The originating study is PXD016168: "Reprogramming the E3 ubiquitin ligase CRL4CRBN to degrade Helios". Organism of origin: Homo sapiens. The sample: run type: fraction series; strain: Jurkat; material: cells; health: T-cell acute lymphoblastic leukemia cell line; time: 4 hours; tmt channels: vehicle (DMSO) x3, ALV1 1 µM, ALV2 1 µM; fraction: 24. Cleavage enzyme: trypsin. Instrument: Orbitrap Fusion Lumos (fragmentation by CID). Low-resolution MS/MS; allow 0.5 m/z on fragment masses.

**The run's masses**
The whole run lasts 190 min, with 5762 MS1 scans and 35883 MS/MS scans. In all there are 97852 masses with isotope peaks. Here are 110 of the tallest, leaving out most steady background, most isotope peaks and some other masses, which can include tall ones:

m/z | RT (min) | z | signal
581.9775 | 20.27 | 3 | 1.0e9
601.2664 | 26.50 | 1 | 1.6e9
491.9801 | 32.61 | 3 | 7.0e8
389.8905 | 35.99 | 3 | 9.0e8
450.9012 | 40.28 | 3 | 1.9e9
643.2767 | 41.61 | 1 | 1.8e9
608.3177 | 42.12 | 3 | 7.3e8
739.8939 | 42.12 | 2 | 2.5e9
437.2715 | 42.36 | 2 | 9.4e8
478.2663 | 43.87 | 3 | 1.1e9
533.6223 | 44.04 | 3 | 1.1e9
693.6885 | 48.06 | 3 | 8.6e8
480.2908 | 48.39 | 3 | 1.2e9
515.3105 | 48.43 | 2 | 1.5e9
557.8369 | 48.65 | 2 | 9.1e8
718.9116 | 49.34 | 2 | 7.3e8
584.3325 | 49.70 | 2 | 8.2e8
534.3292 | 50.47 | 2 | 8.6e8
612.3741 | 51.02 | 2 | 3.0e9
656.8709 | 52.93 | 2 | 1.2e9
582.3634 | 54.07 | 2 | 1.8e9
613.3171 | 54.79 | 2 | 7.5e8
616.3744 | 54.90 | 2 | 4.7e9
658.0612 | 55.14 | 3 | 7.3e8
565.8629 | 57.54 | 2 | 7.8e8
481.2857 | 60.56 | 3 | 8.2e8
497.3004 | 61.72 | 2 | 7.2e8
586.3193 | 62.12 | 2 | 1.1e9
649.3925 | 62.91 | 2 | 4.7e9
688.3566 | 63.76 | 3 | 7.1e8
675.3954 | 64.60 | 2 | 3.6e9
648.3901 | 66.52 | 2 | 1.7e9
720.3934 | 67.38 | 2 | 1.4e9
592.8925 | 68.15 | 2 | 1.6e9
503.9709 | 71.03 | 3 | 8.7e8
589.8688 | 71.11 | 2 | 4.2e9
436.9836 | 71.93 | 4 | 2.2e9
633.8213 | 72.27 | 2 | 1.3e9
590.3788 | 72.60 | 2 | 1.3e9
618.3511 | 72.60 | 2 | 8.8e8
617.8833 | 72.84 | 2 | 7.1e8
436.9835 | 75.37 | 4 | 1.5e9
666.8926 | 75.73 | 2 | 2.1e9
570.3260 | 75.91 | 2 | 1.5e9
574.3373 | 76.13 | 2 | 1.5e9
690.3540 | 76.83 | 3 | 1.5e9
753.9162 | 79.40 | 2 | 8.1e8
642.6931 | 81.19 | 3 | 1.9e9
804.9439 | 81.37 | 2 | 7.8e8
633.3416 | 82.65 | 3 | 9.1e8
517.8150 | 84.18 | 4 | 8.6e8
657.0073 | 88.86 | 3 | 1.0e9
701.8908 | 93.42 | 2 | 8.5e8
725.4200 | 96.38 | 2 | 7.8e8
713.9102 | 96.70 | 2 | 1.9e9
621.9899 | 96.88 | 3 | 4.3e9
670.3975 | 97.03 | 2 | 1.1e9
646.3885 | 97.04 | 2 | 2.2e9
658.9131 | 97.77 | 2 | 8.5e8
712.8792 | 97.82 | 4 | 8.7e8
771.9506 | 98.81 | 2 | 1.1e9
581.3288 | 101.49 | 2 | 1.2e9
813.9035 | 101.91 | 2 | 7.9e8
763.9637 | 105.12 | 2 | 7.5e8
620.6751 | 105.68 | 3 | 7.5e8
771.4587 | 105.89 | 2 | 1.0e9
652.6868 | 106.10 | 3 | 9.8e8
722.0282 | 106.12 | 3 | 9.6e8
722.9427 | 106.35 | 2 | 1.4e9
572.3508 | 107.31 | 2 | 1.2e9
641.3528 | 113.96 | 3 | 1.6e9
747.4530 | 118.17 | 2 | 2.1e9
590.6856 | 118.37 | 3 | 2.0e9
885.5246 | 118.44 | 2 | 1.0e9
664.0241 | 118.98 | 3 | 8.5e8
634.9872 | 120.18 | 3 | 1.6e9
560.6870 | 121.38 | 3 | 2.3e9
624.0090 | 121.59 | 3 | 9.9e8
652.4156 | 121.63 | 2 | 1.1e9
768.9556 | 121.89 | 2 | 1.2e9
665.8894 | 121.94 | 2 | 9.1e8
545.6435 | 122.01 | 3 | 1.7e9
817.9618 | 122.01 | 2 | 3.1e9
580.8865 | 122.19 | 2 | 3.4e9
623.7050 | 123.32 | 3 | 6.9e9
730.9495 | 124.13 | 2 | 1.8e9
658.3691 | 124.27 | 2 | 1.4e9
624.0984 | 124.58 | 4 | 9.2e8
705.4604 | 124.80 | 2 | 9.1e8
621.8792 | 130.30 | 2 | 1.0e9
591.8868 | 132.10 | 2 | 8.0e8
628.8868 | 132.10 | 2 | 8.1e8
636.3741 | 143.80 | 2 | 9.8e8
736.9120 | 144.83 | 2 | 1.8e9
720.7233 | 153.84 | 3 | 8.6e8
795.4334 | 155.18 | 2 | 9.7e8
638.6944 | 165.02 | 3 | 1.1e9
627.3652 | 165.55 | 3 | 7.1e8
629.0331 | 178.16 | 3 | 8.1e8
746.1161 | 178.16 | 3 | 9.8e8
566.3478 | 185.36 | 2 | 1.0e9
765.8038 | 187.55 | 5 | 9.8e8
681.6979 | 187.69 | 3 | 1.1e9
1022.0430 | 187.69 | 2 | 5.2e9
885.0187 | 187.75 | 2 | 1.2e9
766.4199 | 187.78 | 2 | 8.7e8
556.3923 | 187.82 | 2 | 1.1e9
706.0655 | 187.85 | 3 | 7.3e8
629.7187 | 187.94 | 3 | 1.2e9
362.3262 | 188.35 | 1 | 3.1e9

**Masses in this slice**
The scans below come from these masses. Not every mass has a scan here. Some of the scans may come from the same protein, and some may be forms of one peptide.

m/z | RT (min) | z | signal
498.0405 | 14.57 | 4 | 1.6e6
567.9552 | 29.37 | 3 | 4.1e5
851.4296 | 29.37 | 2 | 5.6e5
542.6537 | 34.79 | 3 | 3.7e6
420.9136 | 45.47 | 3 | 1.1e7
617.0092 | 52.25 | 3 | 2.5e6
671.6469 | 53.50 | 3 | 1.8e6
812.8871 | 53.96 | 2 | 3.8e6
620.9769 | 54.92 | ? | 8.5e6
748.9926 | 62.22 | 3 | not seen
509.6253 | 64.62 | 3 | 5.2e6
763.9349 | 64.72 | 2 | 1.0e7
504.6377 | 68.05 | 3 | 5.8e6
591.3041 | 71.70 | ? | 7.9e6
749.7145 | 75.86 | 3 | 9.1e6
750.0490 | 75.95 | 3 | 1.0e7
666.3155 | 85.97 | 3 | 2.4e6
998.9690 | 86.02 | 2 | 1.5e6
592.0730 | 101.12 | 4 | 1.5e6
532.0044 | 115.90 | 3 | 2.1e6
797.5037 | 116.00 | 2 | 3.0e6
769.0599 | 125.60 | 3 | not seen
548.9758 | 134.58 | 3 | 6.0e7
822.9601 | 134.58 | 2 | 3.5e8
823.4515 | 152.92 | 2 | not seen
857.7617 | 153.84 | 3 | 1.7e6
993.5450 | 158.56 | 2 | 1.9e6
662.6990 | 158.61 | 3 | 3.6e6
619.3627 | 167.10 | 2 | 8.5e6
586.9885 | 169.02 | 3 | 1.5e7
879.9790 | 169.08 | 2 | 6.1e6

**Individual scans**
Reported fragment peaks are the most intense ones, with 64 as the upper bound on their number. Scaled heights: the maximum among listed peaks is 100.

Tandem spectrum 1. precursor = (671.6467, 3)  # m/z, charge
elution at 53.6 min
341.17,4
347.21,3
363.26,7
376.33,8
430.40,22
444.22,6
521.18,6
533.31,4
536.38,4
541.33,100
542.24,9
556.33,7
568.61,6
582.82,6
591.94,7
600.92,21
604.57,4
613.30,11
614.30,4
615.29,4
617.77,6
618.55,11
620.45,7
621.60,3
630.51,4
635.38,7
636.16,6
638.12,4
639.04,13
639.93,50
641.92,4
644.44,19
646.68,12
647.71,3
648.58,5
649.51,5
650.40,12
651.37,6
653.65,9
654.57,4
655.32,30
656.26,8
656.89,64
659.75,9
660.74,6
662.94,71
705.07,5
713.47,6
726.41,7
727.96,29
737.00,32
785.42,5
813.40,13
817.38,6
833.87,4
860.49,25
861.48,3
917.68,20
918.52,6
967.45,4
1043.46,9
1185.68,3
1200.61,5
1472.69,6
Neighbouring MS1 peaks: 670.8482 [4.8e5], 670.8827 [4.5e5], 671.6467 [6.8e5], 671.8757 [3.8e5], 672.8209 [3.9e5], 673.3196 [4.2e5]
What each peak is: y3 (347.21); y4 (444.22); y5 (541.33); y7 (726.41); y8 (813.40); b2 (430.40); b5 (713.47); b6 (860.49); b9++ (536.38); b10 (1200.61); b10++ (600.92); b11++ (644.44); b13 (1472.69); b13++ (737.00); b14++ (785.42); b15++ (833.87); b10-H2O++ (591.94); b11-H2O++ (635.38); b13-H2O++ (727.96); b7 or b17++ (917.68); y5 isotope (542.24); b6 isotope (861.48)
Best hit: [TMT6plex]-SLPEGM[Oxidation]GPGESGQPPPAC[Carbamidomethyl]
Match probability: 99%
From: Alpha-ketoglutarate-dependent dioxygenase alkB homolog 7, mitochondrial (ALKBH7, Q9BT30)

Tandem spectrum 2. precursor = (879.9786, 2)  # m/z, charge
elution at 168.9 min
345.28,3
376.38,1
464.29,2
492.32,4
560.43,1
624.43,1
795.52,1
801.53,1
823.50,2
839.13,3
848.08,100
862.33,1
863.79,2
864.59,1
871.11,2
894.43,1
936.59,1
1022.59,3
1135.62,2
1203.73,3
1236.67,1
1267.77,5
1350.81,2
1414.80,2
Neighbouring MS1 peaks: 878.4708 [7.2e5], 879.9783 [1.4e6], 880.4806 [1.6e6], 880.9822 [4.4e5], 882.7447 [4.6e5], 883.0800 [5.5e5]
What each peak is: y1 (376.38); y3 (624.43); y9 (1267.77); y10 (1414.80); b1 (345.28); b2 (492.32); b5 (823.50); b7 (1022.59); b8 (1135.62); b9 (1236.67); a2 (464.29); p-H2O++ (871.11)
Best hit: [TMT6plex]-DFPSFAQLTM[Oxidation]K[TMT6plex]
Match probability: 99%
From: Diphosphomevalonate decarboxylase (MVD, P53602)

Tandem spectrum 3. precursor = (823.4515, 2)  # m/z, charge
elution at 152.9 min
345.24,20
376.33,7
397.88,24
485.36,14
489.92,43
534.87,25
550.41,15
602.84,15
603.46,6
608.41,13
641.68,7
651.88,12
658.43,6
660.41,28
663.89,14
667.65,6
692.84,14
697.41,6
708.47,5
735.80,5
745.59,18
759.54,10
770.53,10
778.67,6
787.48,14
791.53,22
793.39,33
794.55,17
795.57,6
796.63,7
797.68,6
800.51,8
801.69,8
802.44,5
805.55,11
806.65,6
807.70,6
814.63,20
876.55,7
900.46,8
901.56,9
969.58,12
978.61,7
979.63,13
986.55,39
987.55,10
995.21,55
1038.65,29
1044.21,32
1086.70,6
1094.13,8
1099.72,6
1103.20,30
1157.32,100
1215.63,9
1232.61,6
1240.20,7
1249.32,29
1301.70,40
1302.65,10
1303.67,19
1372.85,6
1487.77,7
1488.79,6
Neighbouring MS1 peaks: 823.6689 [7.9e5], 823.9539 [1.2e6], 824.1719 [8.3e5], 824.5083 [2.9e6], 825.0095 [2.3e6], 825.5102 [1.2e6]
What each peak is: y3 (345.24); y6 (660.41); y8 (876.55); y11 (1232.61); y12 (1303.67); b5 (770.53); b7 (986.55); b8 (1099.72); b10 (1301.70); y11-NH3 (1215.63); b7-NH3 (969.58); p-H2O++ (814.63); b7 isotope (987.55); b10 isotope (1302.65)
Best hit: [TMT6plex]-IANLQ[Deamidated]TDLSDGLR
Match probability: 80%
Close rivals: [TMT6plex]-IAN[Deamidated]LQTDLSDGLR, probability 20%
Same sequence; the site is what is uncertain.
From: Filamin-A (FLNA, P21333)

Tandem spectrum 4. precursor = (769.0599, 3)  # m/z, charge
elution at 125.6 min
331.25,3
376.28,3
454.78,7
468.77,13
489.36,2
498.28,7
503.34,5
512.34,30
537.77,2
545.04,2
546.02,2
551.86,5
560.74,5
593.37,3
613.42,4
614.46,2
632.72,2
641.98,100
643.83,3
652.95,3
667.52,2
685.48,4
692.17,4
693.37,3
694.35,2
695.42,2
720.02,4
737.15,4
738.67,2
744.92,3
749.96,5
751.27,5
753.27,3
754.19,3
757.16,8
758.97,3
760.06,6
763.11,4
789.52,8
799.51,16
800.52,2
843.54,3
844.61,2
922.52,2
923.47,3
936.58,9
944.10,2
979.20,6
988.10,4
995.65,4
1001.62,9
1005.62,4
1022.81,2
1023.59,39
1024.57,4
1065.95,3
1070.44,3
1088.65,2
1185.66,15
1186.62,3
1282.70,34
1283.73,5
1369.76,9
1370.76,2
What each peak is: y6 (789.52); y8 (1001.62); y9 (1088.65); y10 (1185.66); y10++ (593.37); y11 (1282.70); y11++ (641.98); y12 (1369.76); y12++ (685.48); y13++ (754.19); y18++ (988.10); b1 (331.25); b5 (613.42); b6 (799.51); b7 (936.58); b7++ (468.77); b8 (1023.59); b11++ (652.95); b13++ (758.97); b8-H2O (1005.62); a8 (995.65); b8++ or y4-H2O (512.34); b5 isotope (614.46); b6 isotope (800.52); b8 isotope (1024.57); y10 isotope (1186.62); y11 isotope (1283.73); y12 isotope (1370.76)
Best hit: [TMT6plex]-TPAGGWHSPPSPDMQELLR
Match probability: 99%
From: WD repeat-containing protein 81 (WDR81, Q562E7)

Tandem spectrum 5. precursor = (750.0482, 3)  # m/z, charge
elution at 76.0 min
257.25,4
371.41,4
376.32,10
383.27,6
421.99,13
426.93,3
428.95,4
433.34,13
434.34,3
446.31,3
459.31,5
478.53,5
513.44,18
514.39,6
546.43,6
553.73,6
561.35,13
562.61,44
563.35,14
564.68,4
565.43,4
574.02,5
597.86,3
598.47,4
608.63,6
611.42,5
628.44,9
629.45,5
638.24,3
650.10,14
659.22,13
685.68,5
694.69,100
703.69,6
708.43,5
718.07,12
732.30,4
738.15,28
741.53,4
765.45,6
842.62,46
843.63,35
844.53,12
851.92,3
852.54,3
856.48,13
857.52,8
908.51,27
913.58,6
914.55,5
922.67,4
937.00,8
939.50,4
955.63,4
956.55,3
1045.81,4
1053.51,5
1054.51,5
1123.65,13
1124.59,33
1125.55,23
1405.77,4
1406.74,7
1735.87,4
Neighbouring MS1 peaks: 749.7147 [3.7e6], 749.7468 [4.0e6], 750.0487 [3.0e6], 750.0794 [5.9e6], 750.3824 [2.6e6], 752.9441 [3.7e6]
What each peak is: y1 (376.32); y2 (513.44); y2++ (257.25); y3 (628.44); y4 (741.53); y4++ (371.41); y5 (856.48); y5++ (428.95); y6 (955.63); y6++ (478.53); y8 (1123.65); y8++ (562.61); y9++ (597.86); b2 (446.31); b3 (561.35); b4 (708.43); b5 (765.45); b6 (852.54); b7 (939.50); b8 (1053.51); b9 (1124.59); y2 isotope (514.39); y3 isotope (629.45); y5 isotope (857.52); y6 isotope (956.55); b9 isotope (1125.55)
Best hit: [TMT6plex]-TDDFGSSNAPAVDLDHK[TMT6plex] isolated at M+1
Match probability: 65%
Close rivals: [TMT6plex]-TDDFGSSN[Deamidated]APAVDLDHK[TMT6plex], probability 35%
A deamidated peptide is hard to tell from a heavier isotope of the unmodified one.
From: PHD finger protein 20 (PHF20, Q9BVI0)

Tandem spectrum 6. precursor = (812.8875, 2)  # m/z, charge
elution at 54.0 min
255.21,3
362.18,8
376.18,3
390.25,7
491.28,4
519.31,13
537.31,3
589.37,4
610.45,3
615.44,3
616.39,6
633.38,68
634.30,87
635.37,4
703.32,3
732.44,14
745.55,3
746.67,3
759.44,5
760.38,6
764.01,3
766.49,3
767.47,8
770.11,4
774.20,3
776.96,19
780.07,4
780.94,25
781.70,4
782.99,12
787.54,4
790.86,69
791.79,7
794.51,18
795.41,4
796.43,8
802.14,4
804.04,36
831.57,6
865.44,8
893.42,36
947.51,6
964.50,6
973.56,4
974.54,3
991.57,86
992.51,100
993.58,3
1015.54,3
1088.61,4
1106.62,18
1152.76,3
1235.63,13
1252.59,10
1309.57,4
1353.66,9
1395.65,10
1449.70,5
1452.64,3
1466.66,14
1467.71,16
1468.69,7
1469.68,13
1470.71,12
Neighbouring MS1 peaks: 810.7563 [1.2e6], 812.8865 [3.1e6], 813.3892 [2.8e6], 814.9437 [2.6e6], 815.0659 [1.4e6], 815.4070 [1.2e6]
What each peak is: y5 (633.38); y6 (732.44); y7 (831.57); y8 (991.57); y9 (1106.62); y10 (1235.63); b1 (390.25); b2 (519.31); b3 (634.30); b4 (794.51); b5 (893.42); b6 (992.51); b8 (1252.59); b9 (1353.66); y2-NH3 (255.21); y5-H2O (615.44); y8-H2O (973.56); y9-H2O (1088.61); a1 (362.18); a2 (491.28); a4 (766.49); a5 (865.44); a6 (964.50); p-H2O++ (804.04); b3 isotope (635.37); b4 isotope (795.41); b6 isotope (993.58)
Best hit: [TMT6plex]-C[Carbamidomethyl]EDC[Carbamidomethyl]VVPYTPR
Match probability: 99%
From: WD repeat-containing protein 25 (WDR25, Q64LD2)

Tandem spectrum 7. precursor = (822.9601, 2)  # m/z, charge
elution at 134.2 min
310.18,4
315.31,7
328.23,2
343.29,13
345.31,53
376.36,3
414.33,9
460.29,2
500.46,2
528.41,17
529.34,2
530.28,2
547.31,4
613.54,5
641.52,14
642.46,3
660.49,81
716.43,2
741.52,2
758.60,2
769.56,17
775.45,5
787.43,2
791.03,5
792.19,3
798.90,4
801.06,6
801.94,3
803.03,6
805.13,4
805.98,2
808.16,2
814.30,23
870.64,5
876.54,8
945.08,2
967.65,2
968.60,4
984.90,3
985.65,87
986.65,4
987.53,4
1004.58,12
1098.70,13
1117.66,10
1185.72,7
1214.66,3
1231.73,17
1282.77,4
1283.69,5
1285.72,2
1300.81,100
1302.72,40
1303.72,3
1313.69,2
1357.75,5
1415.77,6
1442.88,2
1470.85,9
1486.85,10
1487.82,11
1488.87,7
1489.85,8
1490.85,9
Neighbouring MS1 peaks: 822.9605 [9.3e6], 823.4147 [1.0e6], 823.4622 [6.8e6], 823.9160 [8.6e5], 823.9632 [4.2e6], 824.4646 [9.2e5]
What each peak is: y3 (345.31); y4 (460.29); y5 (547.31); y6 (660.49); y7 (775.45); y8 (876.54); y9 (1004.58); y10 (1117.66); y11 (1231.73); y12 (1302.72); b1 (343.29); b2 (414.33); b3 (528.41); b4 (641.52); b5 (769.56); b6 (870.64); b7 (985.65); b8 (1098.70); b9 (1185.72); b10 (1300.81); b11 (1357.75); b12 (1470.85); y3-NH3 (328.23); y9-NH3 (987.53); y11-NH3 (1214.66); y12-NH3 (1285.72); b7-H2O (967.65); b7-NH3 (968.60); b10-H2O (1282.77); b10-NH3 (1283.69); a1 (315.31); a3 (500.46); a4 (613.54); a5 (741.52); p-H2O++ (814.30); y12 isotope (1303.72)
Best hit: [TMT6plex]-IANLQTDLSDGLR
Match probability: 99%
From: Filamin-A (FLNA, P21333)

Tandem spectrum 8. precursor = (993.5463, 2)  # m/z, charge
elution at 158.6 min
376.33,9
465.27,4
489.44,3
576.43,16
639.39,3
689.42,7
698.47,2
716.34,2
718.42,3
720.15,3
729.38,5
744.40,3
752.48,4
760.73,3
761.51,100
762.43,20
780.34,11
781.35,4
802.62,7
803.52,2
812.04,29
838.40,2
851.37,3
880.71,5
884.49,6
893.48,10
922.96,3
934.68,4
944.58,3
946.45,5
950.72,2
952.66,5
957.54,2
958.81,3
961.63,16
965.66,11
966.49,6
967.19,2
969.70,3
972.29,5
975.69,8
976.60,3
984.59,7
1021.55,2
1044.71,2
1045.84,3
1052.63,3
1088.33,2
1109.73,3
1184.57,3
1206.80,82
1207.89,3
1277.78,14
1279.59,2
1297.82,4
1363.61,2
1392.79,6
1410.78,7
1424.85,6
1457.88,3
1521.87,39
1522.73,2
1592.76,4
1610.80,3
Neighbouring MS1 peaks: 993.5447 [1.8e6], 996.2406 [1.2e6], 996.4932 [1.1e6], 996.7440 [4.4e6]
What each peak is: y1 (376.33); y2 (489.44); y3 (576.43); y4 (689.42); y5 (802.62); y6 (965.66); y7 (1052.63); y8 (1109.73); y9 (1206.80); y10 (1277.78); y10++ (639.39); y11 (1424.85); y12 (1521.87); y12++ (761.51); y13++ (812.04); y14++ (893.48); b4 (465.27); b7 (780.34); b10 (1021.55); b11 (1184.57); b13 (1410.78); b15 (1610.80); b12-H2O (1279.59); b13-H2O (1392.79); b15-H2O (1592.76); p-H2O++ (984.59); b7 isotope (781.35); y5 isotope (803.52); y6 isotope (966.49); y9 isotope (1207.89); y12 isotope (1522.73)
Best hit: VTYTPM[Oxidation]APGSYLISIK[TMT6plex]
Match probability: 99%
From: Filamin-A (FLNA, P21333)

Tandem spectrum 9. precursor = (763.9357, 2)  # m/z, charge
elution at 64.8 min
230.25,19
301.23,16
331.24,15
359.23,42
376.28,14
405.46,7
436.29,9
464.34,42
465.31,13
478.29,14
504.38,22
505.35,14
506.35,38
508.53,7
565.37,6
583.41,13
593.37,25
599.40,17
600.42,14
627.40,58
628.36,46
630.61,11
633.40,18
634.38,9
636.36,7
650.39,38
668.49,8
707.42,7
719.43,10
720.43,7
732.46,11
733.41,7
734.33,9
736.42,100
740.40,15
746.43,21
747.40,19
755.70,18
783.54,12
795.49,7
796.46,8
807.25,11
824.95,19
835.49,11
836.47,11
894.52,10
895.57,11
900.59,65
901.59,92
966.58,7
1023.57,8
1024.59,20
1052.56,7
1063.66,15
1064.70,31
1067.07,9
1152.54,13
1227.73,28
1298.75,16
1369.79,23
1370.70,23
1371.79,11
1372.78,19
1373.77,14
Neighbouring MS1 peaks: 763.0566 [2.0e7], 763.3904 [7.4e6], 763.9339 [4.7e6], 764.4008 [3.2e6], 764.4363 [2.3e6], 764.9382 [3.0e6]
What each peak is: y1 (376.28); y2 (504.38); y3 (633.40); y4 (732.46); y6 (900.59); y7 (1063.66); b1 (301.23); b2 (464.34); b3 (627.40); b5 (795.49); b6 (894.52); b7 (1023.57); b4-NH3 (707.42); a2 (436.29); a3 (599.40); b2 isotope (465.31); y3 isotope (634.38); y4 isotope (733.41)
Best hit: [TMT6plex]-AYYPAVEQK[TMT6plex]
Match probability: 99%
From: PHD finger protein 20 (PHF20, Q9BVI0)

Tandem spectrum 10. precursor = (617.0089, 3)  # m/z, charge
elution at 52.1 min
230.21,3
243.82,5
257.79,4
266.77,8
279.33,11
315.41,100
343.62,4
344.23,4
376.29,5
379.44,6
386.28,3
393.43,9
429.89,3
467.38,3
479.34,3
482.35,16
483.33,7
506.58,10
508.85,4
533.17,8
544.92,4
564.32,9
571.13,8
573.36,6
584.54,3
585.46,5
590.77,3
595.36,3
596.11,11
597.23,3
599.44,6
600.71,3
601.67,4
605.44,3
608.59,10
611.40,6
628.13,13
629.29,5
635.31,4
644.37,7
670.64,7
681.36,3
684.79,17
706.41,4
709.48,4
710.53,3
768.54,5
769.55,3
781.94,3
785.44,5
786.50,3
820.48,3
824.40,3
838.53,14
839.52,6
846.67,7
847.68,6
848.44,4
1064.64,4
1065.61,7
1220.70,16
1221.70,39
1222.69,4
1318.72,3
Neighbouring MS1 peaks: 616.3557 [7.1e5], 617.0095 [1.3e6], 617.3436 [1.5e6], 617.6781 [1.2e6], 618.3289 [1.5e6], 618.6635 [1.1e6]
What each peak is: y4 (482.35); y5 (595.36); y6 (709.48); y7 (838.53); y9 (1064.64); y11 (1220.70); b1 (386.28); b3++ (315.41); b5 (785.44); b5++ (393.43); b7++ (506.58); b8++ (571.13); b9++ (628.13); b10++ (684.79); b5-NH3 (768.54); y4 isotope (483.33); b5 isotope (786.50); y7 isotope (839.52)
Best hit: [TMT6plex]-RQN[Deamidated]GVPEENLPPIR
Match probability: 99%
From: RNA polymerase II-associated protein 3 (RPAP3, Q9H6T3)

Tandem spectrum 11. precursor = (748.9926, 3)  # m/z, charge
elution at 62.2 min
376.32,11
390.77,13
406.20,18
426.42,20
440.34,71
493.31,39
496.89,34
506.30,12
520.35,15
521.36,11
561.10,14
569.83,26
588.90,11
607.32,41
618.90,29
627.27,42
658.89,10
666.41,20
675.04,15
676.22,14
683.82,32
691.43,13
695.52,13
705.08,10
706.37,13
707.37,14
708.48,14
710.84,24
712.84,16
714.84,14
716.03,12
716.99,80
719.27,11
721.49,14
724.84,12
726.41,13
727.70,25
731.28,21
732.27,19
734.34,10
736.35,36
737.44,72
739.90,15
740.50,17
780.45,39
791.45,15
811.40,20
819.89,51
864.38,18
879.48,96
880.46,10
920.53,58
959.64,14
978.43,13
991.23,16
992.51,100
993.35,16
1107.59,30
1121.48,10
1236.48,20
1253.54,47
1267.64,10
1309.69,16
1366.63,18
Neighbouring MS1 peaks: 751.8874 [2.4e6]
What each peak is: y3 (406.20); y4 (493.31); y5 (607.32); y6 (736.35); y7 (864.38); y8 (978.43); y9++ (569.83); y10 (1253.54); y10++ (627.27); y11 (1366.63); y11++ (683.82); b2 (506.30); b3 (666.41); b4 (780.45); b5 (879.48); b5++ (440.34); b6 (992.51); b6++ (496.89); b7 (1107.59); b8 (1267.64); b9++ (691.43); b11++ (819.89); b13++ (920.53); y9-NH3 (1121.48); y10-NH3 (1236.48); b5 isotope (880.46); b6 isotope (993.35)
Best hit: [TMT6plex]-EFC[Carbamidomethyl]NVIDC[Carbamidomethyl]NQENSC[Carbamidomethyl]AR
Match probability: 99%
From: MAP3K12-binding inhibitory protein 1 (MBIP, Q9NS73)

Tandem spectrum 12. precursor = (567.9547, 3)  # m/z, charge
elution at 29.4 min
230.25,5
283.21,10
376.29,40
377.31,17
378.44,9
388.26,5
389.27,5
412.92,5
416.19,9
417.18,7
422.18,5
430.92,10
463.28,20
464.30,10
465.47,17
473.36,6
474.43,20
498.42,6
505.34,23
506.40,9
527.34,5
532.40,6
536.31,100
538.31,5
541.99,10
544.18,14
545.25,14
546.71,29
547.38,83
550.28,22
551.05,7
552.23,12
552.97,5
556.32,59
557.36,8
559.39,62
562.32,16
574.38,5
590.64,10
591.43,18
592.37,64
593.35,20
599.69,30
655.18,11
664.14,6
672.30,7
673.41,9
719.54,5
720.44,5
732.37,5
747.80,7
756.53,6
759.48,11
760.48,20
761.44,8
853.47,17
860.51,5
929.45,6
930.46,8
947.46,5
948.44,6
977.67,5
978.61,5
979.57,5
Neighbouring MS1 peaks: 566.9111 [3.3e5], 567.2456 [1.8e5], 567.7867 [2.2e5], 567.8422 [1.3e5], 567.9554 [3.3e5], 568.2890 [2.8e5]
What each peak is: y1 (376.29); y2 (505.34); y3 (592.37); b2 (473.36); b4 (732.37); b5 (860.51); b5++ (430.92); b6 (947.46); b6++ (474.43); b8++ (599.69); y3-H2O (574.38); b6-H2O (929.45); b6-H2O++ (465.47); p-H2O+++ (562.32); y2 isotope (506.40); y3 isotope (593.35)
Best hit: [TMT6plex]-QDVC[Carbamidomethyl]QSYSEK[TMT6plex]
Match probability: 99%
From: RNA polymerase II-associated protein 3 (RPAP3, Q9H6T3)

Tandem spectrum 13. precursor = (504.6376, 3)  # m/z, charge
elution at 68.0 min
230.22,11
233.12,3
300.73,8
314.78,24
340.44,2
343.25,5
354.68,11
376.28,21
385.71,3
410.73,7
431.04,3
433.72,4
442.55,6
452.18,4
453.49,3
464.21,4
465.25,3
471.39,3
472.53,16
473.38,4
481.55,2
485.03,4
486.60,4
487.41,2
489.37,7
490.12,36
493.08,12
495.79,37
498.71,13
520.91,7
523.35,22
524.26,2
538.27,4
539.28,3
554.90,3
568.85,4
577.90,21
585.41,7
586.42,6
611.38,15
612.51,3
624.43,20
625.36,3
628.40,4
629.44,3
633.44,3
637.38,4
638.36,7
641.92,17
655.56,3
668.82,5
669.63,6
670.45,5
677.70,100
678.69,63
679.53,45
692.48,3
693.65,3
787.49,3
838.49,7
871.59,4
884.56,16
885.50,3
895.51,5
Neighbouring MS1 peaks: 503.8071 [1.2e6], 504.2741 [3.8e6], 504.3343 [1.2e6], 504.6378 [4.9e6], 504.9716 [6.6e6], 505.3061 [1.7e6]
What each peak is: y1 (376.28); y2 (523.35); y3 (624.43); y4 (787.49); y5 (884.56); y6++ (520.91); y7++ (585.41); b1 (343.25); b3 (628.40); b3++ (314.78); b7++ (568.85); b3-NH3 (611.38); b4-H2O++ or b4-NH3++ (354.68); p-H2O+++ (498.71); y2 isotope (524.26); b3-NH3 isotope (612.51); y3 isotope (625.36); y5 isotope (885.50)
Best hit: [TMT6plex]-LERPYTFK[TMT6plex]
Match probability: 99%
From: Isoform 4 of E3 ubiquitin-protein ligase NEDD4 (NEDD4, P46934-4) (or a close relative)

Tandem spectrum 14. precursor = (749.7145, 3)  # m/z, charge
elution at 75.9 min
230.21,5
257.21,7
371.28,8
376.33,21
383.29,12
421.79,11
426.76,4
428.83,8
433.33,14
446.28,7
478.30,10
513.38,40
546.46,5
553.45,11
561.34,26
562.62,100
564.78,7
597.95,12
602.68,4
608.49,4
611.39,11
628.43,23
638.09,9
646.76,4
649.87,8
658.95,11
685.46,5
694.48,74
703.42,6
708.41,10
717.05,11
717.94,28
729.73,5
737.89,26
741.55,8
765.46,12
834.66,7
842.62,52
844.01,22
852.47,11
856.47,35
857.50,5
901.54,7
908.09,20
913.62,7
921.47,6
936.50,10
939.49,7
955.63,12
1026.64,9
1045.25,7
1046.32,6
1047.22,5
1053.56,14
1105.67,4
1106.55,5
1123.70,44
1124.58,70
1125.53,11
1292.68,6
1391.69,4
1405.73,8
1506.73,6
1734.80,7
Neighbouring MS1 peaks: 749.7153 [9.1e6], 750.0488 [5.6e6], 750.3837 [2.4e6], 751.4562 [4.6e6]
What each peak is: y1 (376.33); y2 (513.38); y2++ (257.21); y3 (628.43); y4 (741.55); y4++ (371.28); y5 (856.47); y5++ (428.83); y6 (955.63); y6++ (478.30); y7 (1026.64); y8 (1123.70); y8++ (562.62); y9++ (597.95); y14++ (844.01); y15++ (901.54); b2 (446.28); b3 (561.34); b4 (708.41); b5 (765.46); b5++ (383.29); b6 (852.47); b6++ (426.76); b7 (939.49); b8 (1053.56); b9 (1124.58); b11 (1292.68); b12 (1391.69); b13 (1506.73); b15 (1734.80); b16++ (936.50); y8-H2O (1105.67); y8-H2O++ (553.45); b7-H2O (921.47); b9-H2O (1106.55); b11-H2O++ (638.09); b10++ or y3-NH3 (611.39); y5 isotope (857.50); b9 isotope (1125.53)
Best hit: [TMT6plex]-TDDFGSSNAPAVDLDHK[TMT6plex]
Match probability: 99%
From: PHD finger protein 20 (PHF20, Q9BVI0)

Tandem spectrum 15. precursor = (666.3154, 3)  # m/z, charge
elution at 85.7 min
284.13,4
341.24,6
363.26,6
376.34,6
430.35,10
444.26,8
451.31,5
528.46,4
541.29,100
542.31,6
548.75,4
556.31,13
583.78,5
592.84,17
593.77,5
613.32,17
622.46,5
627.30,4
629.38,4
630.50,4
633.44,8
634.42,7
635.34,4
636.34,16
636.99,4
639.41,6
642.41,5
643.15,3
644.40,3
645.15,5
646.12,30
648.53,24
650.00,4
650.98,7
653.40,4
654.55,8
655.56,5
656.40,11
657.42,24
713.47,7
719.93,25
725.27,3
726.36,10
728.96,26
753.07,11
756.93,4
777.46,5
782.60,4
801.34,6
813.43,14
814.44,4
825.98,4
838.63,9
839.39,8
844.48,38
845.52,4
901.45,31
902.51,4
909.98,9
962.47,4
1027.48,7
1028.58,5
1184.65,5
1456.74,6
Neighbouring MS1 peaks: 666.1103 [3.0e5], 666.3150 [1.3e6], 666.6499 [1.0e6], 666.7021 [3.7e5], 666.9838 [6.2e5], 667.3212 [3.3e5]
Compared with scan 1, this peptide measures about 15.99 Da lighter. Recurring here: that scan's b2, b5, y4, y5, y7 and y8. Moved by the same mass, divided by the ion's charge: that scan's b6 to 844.48, b9++ to 528.46, b10 to 1184.65, b10++ to 592.84, b11++ to 636.34.
What each peak is: y4 (444.26); y5 (541.29); y7 (726.36); y8 (813.43); b2 (430.35); b4 (656.40); b5 (713.47); b6 (844.48); b7 (901.45); b9++ (528.46); b10 (1184.65); b10++ (592.84); b11++ (636.34); b13 (1456.74); b13++ (728.96); b14++ (777.46); b15++ (825.98); b17++ (909.98); b11-H2O++ (627.30); b13-H2O++ (719.93); y5 isotope (542.31); y8 isotope (814.44); b6 isotope (845.52); b7 isotope (902.51)
Best hit: [TMT6plex]-SLPEGMGPGESGQPPPAC[Carbamidomethyl]
Match probability: 99%
From: Alpha-ketoglutarate-dependent dioxygenase alkB homolog 7, mitochondrial (ALKBH7, Q9BT30)

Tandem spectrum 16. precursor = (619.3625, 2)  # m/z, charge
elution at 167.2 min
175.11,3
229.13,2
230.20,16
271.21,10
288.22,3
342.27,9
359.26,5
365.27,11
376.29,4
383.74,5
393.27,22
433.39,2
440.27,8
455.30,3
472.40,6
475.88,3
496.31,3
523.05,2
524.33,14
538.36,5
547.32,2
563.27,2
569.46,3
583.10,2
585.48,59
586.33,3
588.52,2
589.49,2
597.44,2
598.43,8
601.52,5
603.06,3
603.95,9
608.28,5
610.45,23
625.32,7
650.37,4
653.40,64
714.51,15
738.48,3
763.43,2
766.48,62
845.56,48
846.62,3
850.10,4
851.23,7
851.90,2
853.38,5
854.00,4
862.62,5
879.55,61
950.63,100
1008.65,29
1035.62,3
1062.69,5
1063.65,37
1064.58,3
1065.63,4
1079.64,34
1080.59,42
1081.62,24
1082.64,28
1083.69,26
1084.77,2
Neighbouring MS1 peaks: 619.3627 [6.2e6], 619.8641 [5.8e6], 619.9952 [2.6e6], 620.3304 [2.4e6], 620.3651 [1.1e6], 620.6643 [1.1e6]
What each peak is: y1 (175.11); y2 (288.22); y3 (359.26); y4 (472.40); y5 (585.48); y6 (714.51); y7 (845.56); b1 (393.27); b2 (524.33); b3 (653.40); b4 (766.48); b5 (879.55); b6 (950.63); b7 (1063.65); y2-NH3 (271.21); y3-NH3 (342.27); y4-NH3 (455.30); a1 (365.27); a2 (496.31); a3 (625.32); a4 (738.48); p-H2O++ (610.45); y5 isotope (586.33); y7 isotope (846.62); b7 isotope (1064.58)
Best hit: [TMT6plex]-YMELLALR
Match probability: 99%
From: Myotubularin (MTM1, Q13496)

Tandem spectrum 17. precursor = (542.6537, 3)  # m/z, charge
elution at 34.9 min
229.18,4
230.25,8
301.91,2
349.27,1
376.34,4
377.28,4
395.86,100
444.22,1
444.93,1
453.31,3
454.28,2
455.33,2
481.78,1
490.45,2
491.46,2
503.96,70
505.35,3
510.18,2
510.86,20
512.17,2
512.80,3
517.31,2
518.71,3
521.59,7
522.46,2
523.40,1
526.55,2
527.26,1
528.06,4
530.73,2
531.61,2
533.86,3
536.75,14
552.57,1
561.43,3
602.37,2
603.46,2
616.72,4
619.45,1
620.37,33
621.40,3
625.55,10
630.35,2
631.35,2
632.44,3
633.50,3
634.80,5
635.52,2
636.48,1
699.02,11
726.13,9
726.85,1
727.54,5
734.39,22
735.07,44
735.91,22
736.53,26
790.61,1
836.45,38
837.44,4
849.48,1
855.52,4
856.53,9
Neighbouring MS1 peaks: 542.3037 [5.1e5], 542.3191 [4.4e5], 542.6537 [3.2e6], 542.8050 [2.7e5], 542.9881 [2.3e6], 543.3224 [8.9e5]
What each peak is: none made
Best hit: unassigned

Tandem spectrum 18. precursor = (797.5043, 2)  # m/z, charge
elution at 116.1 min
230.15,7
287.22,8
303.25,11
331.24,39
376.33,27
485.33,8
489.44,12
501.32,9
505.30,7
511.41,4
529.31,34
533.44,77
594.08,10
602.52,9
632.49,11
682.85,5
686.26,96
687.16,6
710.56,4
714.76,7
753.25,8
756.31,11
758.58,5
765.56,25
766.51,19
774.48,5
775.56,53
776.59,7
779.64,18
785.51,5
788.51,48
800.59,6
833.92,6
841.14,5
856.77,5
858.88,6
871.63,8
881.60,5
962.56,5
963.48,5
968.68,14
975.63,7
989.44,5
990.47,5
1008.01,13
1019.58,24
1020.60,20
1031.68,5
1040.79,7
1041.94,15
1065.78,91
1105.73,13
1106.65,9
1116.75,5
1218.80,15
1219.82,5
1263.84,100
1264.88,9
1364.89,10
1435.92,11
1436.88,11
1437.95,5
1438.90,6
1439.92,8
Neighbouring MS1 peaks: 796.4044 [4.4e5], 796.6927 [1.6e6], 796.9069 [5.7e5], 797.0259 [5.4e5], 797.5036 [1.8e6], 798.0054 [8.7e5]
What each peak is: y1 (376.33); y2 (489.44); y3 (602.52); y5 (800.59); y6 (871.63); y7 (968.68); y8 (1065.78); y8++ (533.44); y10 (1263.84); y10++ (632.49); b1 (331.24); b3 (529.31); b9 (1105.73); b10 (1218.80); b3-H2O (511.41); b8-NH3 (975.63); a1 (303.25); a3 (501.32); p-H2O++ (788.51); b9 isotope (1106.65); b10 isotope (1219.82); y10 isotope (1264.88)
Best hit: [TMT6plex]-TPTPPAPTLLK[TMT6plex]
Match probability: 99%
From: Nuclear receptor coactivator 6 (NCOA6, Q14686)

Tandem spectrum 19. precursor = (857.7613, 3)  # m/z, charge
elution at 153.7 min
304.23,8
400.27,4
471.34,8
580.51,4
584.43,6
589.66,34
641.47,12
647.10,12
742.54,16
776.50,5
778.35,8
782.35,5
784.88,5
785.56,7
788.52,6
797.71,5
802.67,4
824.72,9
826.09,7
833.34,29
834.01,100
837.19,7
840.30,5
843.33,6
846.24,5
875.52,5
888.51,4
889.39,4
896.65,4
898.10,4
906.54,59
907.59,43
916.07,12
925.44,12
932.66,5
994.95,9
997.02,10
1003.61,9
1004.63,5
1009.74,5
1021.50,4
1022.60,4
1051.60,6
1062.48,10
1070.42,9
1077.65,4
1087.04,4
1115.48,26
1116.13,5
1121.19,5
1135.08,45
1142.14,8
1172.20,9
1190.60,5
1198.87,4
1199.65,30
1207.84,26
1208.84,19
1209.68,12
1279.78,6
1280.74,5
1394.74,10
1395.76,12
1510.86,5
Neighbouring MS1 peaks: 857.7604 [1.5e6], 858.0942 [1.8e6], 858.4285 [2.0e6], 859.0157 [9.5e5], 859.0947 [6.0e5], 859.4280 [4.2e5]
What each peak is: y2 (304.23); y7 (906.54); y8 (1021.50); y10++ (647.10); y12++ (784.88); y20++ (1115.48); b2 (400.27); b3 (471.34); b4 (584.43); b5 (641.47); b6 (788.52); b7 (875.52); b9 (1003.61); b11 (1279.78); b12 (1394.74); b14++ (833.34); b18++ (1070.42); y7-H2O (888.51); y19-H2O++ (1077.65); b14-H2O++ (824.72); y9++ or y15-H2O+++ (589.66); y7 isotope (907.59); b9 isotope (1004.63); b11 isotope (1280.74)
Best hit: [TMT6plex]-IGALGFSGAFEDRDPTQFEER
Match probability: 99%
From: Tyrosine-protein kinase JAK2 (JAK2, O60674)

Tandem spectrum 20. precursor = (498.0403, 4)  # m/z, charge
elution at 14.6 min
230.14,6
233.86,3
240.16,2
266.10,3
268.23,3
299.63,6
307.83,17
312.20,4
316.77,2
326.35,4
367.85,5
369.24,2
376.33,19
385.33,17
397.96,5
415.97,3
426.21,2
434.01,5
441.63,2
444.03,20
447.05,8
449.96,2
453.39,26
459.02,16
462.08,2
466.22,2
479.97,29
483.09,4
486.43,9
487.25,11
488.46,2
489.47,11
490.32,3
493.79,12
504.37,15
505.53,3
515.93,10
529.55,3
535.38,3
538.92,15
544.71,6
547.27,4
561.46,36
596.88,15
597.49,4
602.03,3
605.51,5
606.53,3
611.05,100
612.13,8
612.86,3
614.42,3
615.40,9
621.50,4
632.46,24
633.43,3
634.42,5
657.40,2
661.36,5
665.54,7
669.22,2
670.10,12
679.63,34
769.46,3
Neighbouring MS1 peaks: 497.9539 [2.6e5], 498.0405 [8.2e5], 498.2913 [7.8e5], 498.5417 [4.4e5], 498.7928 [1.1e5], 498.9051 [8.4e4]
What each peak is: y1 (376.33); y2 (504.37); y3 (632.46); y4 (769.46); y4++ (385.33); y10++ (670.10); b9++ (561.46); b10++ (611.05); b11++ (679.63); b13+++ (538.92); y2-H2O (486.43); y2-NH3 (487.25); y3-NH3 (615.40); b7++ or y10+++ (447.05); p-H2O++++ (493.79); y2 isotope (505.53)
Best hit: [TMT6plex]-RPPAPSGTQVHQQK[TMT6plex]
Match probability: 99%
From: T-cell surface antigen CD2 (CD2, P06729)

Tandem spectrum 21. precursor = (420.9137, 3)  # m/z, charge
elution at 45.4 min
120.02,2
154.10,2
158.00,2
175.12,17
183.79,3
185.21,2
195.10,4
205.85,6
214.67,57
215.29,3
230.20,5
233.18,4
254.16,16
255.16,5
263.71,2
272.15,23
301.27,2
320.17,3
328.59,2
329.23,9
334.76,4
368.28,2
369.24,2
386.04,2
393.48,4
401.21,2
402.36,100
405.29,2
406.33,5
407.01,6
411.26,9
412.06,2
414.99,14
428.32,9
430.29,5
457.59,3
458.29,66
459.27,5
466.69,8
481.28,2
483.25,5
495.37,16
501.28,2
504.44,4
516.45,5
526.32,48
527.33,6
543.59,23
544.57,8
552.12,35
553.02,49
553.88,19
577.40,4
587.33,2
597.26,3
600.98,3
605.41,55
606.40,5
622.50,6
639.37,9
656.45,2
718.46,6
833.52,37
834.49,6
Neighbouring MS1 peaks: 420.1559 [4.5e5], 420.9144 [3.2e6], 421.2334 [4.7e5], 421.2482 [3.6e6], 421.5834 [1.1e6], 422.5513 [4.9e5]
What each peak is: y1 (175.12); y2 (272.15); y3 (428.32); y3++ (214.67); y5 (656.45); y6++ (402.36); y7++ (466.69); b1 (329.23); b2 (458.29); b3 (605.41); b4 (718.46); b5 (833.52); b6++ (495.37); b7++ (543.59); y2-H2O (254.16); y3-NH3 (411.26); y4-NH3 (526.32); y5-NH3 (639.37); b3-H2O (587.33); a1 (301.27); a2 (430.29); a3 (577.40); p-H2O+++ (414.99); Imm-F (120.02); y3-NH3 isotope (412.06); b2 isotope (459.27); y4-NH3 isotope (527.33); b3 isotope (606.40); b5 isotope (834.49)
Best hit: [TMT6plex]-VEFIDRPR
Match probability: 99%
From: BTB/POZ domain-containing protein 2 (BTBD2, Q9BX70)

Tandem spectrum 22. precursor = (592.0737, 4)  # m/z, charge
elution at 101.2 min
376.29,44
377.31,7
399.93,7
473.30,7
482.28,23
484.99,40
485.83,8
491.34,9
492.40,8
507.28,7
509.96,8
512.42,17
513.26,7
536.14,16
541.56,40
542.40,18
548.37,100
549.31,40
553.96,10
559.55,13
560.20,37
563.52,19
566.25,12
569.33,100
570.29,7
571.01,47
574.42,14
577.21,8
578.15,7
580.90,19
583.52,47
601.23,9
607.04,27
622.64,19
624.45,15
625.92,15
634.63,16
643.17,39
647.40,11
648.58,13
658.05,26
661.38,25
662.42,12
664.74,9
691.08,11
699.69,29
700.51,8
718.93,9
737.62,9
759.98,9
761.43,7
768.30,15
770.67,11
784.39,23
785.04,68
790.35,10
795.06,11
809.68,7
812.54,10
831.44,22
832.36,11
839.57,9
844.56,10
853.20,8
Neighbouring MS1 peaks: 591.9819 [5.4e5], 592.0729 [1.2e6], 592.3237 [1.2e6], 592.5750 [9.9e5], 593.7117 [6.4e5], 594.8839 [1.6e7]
What each peak is: y1 (376.29); y2 (491.34); y3 (548.37); y4 (661.38); y5++ (399.93); y10++ (643.17); y11++ (699.69); b4 (647.40); b6 (831.44); b7++ (484.99); b8++ (541.56); b10++ (648.58); b13++ (784.39); b14++ (853.20); b14+++ (569.33); y2-H2O (473.30); y1 isotope (377.31); y3 isotope (549.31); y4 isotope (662.42); b6 isotope (832.36)
Best hit: [TMT6plex]-EGC[Carbamidomethyl]ALAHLTLSANHLGDK[TMT6plex]
Match probability: 99%
From: Tonsoku-like protein (TONSL, Q96HA7)

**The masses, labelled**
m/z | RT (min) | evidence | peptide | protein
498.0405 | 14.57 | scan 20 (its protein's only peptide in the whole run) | [TMT6plex]-RPPAPSGTQVHQQK[TMT6plex] | CD2 (rests on one peptide)
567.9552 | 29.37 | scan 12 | [TMT6plex]-QDVC[Carbamidomethyl]QSYSEK[TMT6plex] | RPAP3
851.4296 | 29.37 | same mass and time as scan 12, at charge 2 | [TMT6plex]-QDVC[Carbamidomethyl]QSYSEK[TMT6plex] | RPAP3
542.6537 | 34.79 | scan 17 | not assigned | -
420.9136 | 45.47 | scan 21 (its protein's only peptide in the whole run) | [TMT6plex]-VEFIDRPR | BTBD2 (rests on one peptide)
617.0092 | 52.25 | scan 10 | [TMT6plex]-RQN[Deamidated]GVPEENLPPIR | RPAP3
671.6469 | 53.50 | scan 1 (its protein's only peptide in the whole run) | [TMT6plex]-SLPEGM[Oxidation]GPGESGQPPPAC[Carbamidomethyl] | ALKBH7 (rests on one peptide)
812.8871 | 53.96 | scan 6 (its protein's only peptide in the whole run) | [TMT6plex]-C[Carbamidomethyl]EDC[Carbamidomethyl]VVPYTPR | WDR25 (rests on one peptide)
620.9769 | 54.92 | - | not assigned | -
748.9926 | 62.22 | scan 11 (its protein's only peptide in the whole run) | [TMT6plex]-EFC[Carbamidomethyl]NVIDC[Carbamidomethyl]NQENSC[Carbamidomethyl]AR | MBIP (rests on one peptide)
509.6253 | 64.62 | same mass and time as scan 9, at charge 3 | [TMT6plex]-AYYPAVEQK[TMT6plex] | PHF20
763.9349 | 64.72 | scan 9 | [TMT6plex]-AYYPAVEQK[TMT6plex] | PHF20
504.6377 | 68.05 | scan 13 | [TMT6plex]-LERPYTFK[TMT6plex] | NEDD4 (or a close relative)
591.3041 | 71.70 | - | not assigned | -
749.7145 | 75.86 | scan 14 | [TMT6plex]-TDDFGSSNAPAVDLDHK[TMT6plex] | PHF20
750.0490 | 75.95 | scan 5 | [TMT6plex]-TDDFGSSNAPAVDLDHK[TMT6plex] isolated at M+1 (uncertain) | PHF20
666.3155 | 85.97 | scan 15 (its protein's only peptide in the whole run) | [TMT6plex]-SLPEGMGPGESGQPPPAC[Carbamidomethyl] | ALKBH7 (rests on one peptide)
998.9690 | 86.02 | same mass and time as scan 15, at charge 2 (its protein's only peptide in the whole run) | [TMT6plex]-SLPEGMGPGESGQPPPAC[Carbamidomethyl] | ALKBH7 (rests on one peptide)
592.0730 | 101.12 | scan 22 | [TMT6plex]-EGC[Carbamidomethyl]ALAHLTLSANHLGDK[TMT6plex] | TONSL
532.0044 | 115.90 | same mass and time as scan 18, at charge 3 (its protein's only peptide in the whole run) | [TMT6plex]-TPTPPAPTLLK[TMT6plex] | NCOA6 (rests on one peptide)
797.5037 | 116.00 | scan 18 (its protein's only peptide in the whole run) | [TMT6plex]-TPTPPAPTLLK[TMT6plex] | NCOA6 (rests on one peptide)
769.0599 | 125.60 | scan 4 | [TMT6plex]-TPAGGWHSPPSPDMQELLR | WDR81
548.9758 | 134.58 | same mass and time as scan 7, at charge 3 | [TMT6plex]-IANLQTDLSDGLR | FLNA
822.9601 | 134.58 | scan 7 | [TMT6plex]-IANLQTDLSDGLR | FLNA
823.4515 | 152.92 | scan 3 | [TMT6plex]-IANLQ[Deamidated]TDLSDGLR (site uncertain) | FLNA
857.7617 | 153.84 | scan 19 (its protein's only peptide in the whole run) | [TMT6plex]-IGALGFSGAFEDRDPTQFEER | JAK2 (rests on one peptide)
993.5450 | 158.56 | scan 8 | VTYTPM[Oxidation]APGSYLISIK[TMT6plex] | FLNA
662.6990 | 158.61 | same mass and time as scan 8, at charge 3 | VTYTPM[Oxidation]APGSYLISIK[TMT6plex] | FLNA
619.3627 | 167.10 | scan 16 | [TMT6plex]-YMELLALR | MTM1
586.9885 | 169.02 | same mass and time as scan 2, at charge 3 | [TMT6plex]-DFPSFAQLTM[Oxidation]K[TMT6plex] | MVD
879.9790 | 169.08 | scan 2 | [TMT6plex]-DFPSFAQLTM[Oxidation]K[TMT6plex] | MVD

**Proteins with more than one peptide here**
- Scans 3, 7 and 8: 2 peptides of Filamin-A (FLNA, P21333). These scans cover residues 64-76 and 2485-2500 of its 2647 residues.
- Scans 5, 9 and 14: 2 peptides of PHD finger protein 20 (PHF20, Q9BVI0). These scans cover residues 435-451 and 846-854 of its 1012 residues.
- Scans 10 and 12: 2 peptides of RNA polymerase II-associated protein 3 (RPAP3, Q9H6T3). These scans cover residues 44-57 and 516-525 of its 665 residues.